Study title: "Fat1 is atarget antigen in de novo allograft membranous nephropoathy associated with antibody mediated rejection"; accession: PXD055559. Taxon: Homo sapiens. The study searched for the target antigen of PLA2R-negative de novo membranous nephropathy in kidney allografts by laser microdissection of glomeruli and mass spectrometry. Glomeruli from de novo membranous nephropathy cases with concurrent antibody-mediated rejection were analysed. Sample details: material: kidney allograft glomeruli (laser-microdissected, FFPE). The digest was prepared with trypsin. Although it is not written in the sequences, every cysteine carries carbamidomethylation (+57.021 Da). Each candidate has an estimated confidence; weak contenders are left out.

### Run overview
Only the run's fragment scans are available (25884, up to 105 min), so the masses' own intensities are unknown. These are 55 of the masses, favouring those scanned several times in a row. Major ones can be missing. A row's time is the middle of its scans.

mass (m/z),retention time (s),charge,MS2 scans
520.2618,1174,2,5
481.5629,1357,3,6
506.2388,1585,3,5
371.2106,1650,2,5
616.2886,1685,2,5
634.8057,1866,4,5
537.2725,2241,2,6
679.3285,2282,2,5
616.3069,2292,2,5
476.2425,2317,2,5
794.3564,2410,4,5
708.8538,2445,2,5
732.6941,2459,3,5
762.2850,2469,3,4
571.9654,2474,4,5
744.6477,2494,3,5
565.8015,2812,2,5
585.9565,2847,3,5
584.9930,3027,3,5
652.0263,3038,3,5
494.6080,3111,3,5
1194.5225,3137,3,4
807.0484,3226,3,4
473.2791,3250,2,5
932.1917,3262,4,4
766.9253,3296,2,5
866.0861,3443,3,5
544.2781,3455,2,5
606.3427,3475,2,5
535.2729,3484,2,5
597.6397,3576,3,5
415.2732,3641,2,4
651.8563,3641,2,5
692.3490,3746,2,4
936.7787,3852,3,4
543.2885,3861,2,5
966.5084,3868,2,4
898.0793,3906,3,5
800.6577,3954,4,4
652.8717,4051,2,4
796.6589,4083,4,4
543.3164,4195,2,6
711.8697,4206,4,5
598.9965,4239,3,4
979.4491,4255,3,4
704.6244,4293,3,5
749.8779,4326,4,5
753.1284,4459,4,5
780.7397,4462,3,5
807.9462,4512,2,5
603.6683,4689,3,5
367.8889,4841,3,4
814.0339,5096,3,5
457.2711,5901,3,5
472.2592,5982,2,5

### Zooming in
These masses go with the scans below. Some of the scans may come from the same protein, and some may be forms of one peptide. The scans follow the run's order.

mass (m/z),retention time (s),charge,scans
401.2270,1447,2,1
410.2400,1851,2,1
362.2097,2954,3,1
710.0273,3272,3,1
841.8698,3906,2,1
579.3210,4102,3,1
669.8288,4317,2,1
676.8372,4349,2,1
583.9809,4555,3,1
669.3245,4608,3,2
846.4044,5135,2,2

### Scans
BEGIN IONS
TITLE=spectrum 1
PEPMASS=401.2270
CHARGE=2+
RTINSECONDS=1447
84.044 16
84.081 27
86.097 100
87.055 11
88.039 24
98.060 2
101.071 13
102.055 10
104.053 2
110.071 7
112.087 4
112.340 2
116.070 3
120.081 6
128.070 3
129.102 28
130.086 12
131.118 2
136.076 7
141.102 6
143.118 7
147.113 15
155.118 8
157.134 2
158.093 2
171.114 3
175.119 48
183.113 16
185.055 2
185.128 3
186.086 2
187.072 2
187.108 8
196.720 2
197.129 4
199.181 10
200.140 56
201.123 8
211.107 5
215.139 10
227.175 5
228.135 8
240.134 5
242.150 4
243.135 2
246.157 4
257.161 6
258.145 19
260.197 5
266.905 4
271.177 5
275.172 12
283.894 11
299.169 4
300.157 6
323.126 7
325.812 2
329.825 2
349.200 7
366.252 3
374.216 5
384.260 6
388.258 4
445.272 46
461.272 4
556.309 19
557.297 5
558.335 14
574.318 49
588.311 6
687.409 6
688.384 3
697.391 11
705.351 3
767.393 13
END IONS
Proposed peptide: NLEGLQK [0.99]
What each peak is: imm E-18 (84.044) | imm K-17 (84.081) | imm L/I (86.097) | a1 (87.055) | imm Q (101.071) | imm E (102.055) | y1-18 (129.102) | y1-17 (130.086) | internal GL-28 (143.118) | y1 (147.113) | internal GL (171.114) | internal EG (187.072) | a2 (200.140) | b2-17 (211.107) | internal LE-28 (215.139) | b2 (228.135) | internal LQ (242.150) | internal LE (243.135) | y2-18 (257.161) | y2-17 (258.145) | y2 (275.172) | internal GLQ (299.169) | internal LEG (300.157) | y3 (388.258) | y4 (445.272) | y5-18 (556.309) | y5-17 (557.297) | y5 (574.318) | y6 (687.409)

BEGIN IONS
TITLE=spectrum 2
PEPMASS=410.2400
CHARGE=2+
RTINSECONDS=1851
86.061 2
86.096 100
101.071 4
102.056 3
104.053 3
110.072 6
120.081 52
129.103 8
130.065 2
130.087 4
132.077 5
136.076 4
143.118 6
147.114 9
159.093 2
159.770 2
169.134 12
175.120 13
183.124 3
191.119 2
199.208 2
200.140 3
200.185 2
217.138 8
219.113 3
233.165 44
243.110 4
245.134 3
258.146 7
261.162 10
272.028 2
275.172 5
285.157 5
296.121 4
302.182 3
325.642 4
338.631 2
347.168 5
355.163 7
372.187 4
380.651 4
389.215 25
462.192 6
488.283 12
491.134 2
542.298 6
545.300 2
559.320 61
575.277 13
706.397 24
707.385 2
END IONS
Proposed peptide: LFAVNQK [0.99]
What each peak is: imm L/I (86.096) | imm Q (101.071) | imm F (120.081) | y1-18 (129.103) | y1-17 (130.087) | y1 (147.114) | internal FA-28 (191.119) | internal FA (219.113) | a2 (233.165) | internal NQ (243.110) | y2-17 (258.146) | b2 (261.162) | y2 (275.172) | internal AVN (285.157) | y3-17 (372.187) | y3 (389.215) | y4 (488.283) | y5-17 (542.298) | b5 (545.300) | y5 (559.320) | y6 (706.397)

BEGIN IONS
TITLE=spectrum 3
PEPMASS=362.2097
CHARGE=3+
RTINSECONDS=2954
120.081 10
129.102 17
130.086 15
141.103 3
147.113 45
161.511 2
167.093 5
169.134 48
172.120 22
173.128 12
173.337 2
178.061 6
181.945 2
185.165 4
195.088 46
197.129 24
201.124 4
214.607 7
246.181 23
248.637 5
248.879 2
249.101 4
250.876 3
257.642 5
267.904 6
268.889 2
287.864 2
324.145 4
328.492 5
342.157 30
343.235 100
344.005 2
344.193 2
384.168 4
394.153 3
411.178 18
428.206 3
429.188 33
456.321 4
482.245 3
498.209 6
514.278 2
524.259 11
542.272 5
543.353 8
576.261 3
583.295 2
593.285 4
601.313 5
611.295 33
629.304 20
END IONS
Proposed peptide: GHFSISIPVK [0.99]
What each peak is: imm F (120.081) | y1-18 (129.102) | y1-17 (130.086) | y1 (147.113) | a2 (167.093) | internal PV-28 (169.134) | y3^2 (172.120) | internal SI-28 (173.128) | b2 (195.088) | internal PV (197.129) | internal SI (201.124) | y2 (246.181) | b3-18 (324.145) | b3 (342.157) | y3 (343.235) | b4-18 (411.178) | b4 (429.188) | y4 (456.321) | a5 (514.278) | b5-18 (524.259) | b5 (542.272) | y5 (543.353) | a6 (601.313) | b6-18 (611.295) | b6 (629.304)

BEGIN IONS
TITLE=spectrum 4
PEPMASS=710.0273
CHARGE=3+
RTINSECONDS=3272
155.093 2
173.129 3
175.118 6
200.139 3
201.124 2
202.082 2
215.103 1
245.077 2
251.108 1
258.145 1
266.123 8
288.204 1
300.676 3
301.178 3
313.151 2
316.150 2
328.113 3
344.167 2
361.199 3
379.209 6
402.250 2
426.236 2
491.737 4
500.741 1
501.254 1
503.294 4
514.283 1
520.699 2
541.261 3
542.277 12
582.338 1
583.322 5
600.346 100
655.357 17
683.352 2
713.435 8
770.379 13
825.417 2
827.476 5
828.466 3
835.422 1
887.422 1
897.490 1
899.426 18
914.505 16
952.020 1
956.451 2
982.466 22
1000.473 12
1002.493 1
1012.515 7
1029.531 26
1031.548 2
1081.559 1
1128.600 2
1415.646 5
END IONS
Proposed peptide: HQLYIDETVN(deam)SNIPTNLR [0.99]
What each peak is: internal TV-28 (173.129) | y1 (175.118) | internal TV (201.124) | internal SN (202.082) | internal VN(deam) (215.103) | internal DE (245.077) | b2 (266.123) | y2 (288.204) | y5^2 (300.676) | internal PTN (313.151) | internal TVN(deam) (316.150) | b3-18 (361.199) | b3 (379.209) | y3 (402.250) | internal NIPT (426.236) | b8-18^2 (491.737) | b8^2 (500.741) | y4 (503.294) | b4 (542.277) | y5-18 (582.338) | y5-17 (583.322) | y5 (600.346) | b5 (655.357) | y6 (713.435) | b6 (770.379) | y7 (827.476) | y8-17 (897.490) | b7 (899.426) | y8 (914.505) | b8-18 (982.466) | b8 (1000.473) | y9-17 (1012.515) | y9 (1029.531) | y10 (1128.600) | b12 (1415.646)

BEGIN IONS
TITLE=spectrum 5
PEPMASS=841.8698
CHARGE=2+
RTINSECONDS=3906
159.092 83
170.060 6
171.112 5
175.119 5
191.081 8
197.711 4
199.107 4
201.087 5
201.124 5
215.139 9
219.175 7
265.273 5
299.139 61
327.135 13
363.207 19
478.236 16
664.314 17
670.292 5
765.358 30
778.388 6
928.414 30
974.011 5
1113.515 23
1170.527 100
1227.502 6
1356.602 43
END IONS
Proposed peptide: unidentified

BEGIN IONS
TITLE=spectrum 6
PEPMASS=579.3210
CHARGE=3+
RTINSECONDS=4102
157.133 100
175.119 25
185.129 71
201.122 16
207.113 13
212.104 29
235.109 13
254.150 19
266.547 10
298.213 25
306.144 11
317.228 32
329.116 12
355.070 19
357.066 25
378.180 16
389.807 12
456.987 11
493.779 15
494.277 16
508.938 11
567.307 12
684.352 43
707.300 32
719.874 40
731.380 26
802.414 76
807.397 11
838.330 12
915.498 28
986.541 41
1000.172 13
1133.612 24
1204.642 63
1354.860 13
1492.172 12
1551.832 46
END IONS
Proposed peptide: ALLAYAFALAGNQDK(me)R [0.90]
What each peak is: a2 (157.133) | y1 (175.119) | b2 (185.129) | internal AY-28 (207.113) | internal AY (235.109) | b3 (298.213) | internal AYA (306.144) | y2 (317.228) | y9^2 (493.779) | y9^2 isotope (494.277) | y10^2 (567.307) | y12^2 (684.352) | y13^2 (719.874) | y6 (731.380) | y7 (802.414) | y8 (915.498) | y9 (986.541) | y10 (1133.612) | y11 (1204.642) | y14 (1551.832)

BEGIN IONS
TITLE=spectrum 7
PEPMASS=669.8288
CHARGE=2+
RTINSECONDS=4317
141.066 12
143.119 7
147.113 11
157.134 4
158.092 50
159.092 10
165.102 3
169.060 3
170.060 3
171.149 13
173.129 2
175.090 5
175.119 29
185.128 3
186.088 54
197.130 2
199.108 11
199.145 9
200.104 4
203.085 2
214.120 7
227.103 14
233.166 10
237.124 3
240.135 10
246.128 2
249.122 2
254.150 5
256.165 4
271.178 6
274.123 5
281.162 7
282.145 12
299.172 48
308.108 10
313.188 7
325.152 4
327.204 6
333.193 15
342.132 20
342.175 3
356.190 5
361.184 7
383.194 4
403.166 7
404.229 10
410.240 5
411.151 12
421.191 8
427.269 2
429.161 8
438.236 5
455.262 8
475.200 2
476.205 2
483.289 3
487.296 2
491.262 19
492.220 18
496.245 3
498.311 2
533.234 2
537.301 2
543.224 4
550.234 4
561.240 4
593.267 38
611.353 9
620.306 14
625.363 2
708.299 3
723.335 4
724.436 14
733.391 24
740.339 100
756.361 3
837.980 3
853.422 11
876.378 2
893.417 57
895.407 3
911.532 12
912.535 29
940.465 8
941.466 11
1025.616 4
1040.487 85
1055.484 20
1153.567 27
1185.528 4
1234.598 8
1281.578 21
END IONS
Proposed peptide: NALFCLESAWK [0.99]
What each peak is: y1 (147.113) | internal AL-28 (157.134) | a2 (158.092) | imm W (159.092) | b2-17 (169.060) | internal AL (185.128) | b2 (186.088) | internal CL-28 (246.128) | a3 (271.178) | internal CL (274.123) | b3-18 (281.162) | b3-17 (282.145) | b3 (299.172) | internal FC (308.108) | y2 (333.193) | internal CLE (403.166) | y3 (404.229) | internal LFC (421.191) | y4 (491.262) | internal FCLE (550.234) | y5 (620.306) | y6 (733.391) | y7 (893.417) | y8 (1040.487) | y9 (1153.567)
Probable second peptide in the scan: VVAQGVGIPEDSIFTMADR (3+), giving y1 (175.119) | b2 (199.145) | y3 (361.184) | b5 (455.262) | b7 (611.353) | b8 (724.436) | y6 (740.339) | y7 (853.422) | y9 (1055.484) | y11 (1281.578)

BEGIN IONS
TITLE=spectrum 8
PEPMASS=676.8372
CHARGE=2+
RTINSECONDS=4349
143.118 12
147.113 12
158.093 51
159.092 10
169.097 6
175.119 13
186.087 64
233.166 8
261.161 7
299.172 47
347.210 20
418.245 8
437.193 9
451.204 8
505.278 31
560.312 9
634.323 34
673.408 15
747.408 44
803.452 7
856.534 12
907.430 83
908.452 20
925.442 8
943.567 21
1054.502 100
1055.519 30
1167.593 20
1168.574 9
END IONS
Proposed peptide: no confident match

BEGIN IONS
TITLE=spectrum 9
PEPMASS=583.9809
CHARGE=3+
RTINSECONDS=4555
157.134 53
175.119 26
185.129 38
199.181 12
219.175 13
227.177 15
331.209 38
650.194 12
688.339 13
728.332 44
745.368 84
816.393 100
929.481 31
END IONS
Proposed peptide: ALLAYAFALAGNQDK(fo)R [0.40]
What each peak is: a2 (157.134) | y1 (175.119) | b2 (185.129) | internal LL-28 (199.181) | internal LL (227.177) | y2 (331.209) | y5 (688.339) | y6-17 (728.332) | y6 (745.368) | y7 (816.393) | y8 (929.481)

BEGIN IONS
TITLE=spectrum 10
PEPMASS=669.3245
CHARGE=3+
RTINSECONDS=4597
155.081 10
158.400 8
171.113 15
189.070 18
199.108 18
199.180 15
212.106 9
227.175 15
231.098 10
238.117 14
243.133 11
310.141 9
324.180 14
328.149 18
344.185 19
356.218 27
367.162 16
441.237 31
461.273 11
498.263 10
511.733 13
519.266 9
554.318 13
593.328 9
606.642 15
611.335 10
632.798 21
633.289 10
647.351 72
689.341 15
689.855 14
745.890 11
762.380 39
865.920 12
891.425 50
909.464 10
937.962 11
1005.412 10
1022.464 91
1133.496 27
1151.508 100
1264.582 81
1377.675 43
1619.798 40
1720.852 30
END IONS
Proposed peptide: none found

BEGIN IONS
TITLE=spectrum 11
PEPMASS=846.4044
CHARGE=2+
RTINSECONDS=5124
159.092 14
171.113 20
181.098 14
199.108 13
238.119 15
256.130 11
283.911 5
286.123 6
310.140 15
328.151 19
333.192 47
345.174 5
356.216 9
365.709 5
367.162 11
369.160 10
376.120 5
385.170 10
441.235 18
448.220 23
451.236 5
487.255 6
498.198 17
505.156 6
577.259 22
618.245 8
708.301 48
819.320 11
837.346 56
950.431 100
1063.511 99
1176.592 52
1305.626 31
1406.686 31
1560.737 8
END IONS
Proposed peptide: MGPTELLIEMEDWK [0.99]
What each peak is: imm W (159.092) | internal PT-28 (171.113) | internal PT-18 (181.098) | internal PT (199.108) | internal GPT-18 (238.119) | internal GPT (256.130) | b3 (286.123) | internal PTE-18 (310.140) | internal PTE (328.151) | y2 (333.192) | internal ELL (356.216) | b4-18 (369.160) | internal MED (376.120) | internal GPTE (385.170) | internal PTEL (441.235) | y3 (448.220) | internal LIEM (487.255) | b5-18 (498.198) | internal EMED (505.156) | y4 (577.259) | y5 (708.301) | y6-18 (819.320) | y6 (837.346) | y7 (950.431) | y8 (1063.511) | y9 (1176.592) | y10 (1305.626) | y11 (1406.686) | y13 (1560.737)

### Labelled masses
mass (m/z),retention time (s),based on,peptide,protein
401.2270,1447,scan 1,NLEGLQK,LAMA2
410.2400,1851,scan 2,LFAVNQK,LAMA2
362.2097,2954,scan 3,GHFSISIPVK,A2M
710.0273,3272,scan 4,HQLYIDETVN(deam)SNIPTNLR,FGB
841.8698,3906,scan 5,unassigned,-
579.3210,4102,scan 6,ALLAYAFALAGNQDK(me)R,A2M
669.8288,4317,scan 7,NALFCLESAWK,A2M
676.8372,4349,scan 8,unassigned,-
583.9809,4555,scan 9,ALLAYAFALAGNQDK(fo)R (only a guess),"A2M, if the peptide is right"
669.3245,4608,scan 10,unassigned,-
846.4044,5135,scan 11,MGPTELLIEMEDWK,FGB

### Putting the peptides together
- Scans 1 and 2: 2 peptides of Laminin subunit alpha-2 (LAMA2, P24043). These scans cover residues 1713-1719 and 1803-1809 of its 3122 residues.
- Scans 3, 6 and 7: 3 peptides of Alpha-2-macroglobulin (A2M, P01023). These scans cover residues 522-531, 1123-1133 and 1148-1163 of its 1474 residues. Scan 9 may belong here too.
- Scans 4 and 11: 2 peptides of Fibrinogen beta chain (FGB, P02675). These scans cover residues 179-196 and 335-348 of its 491 residues.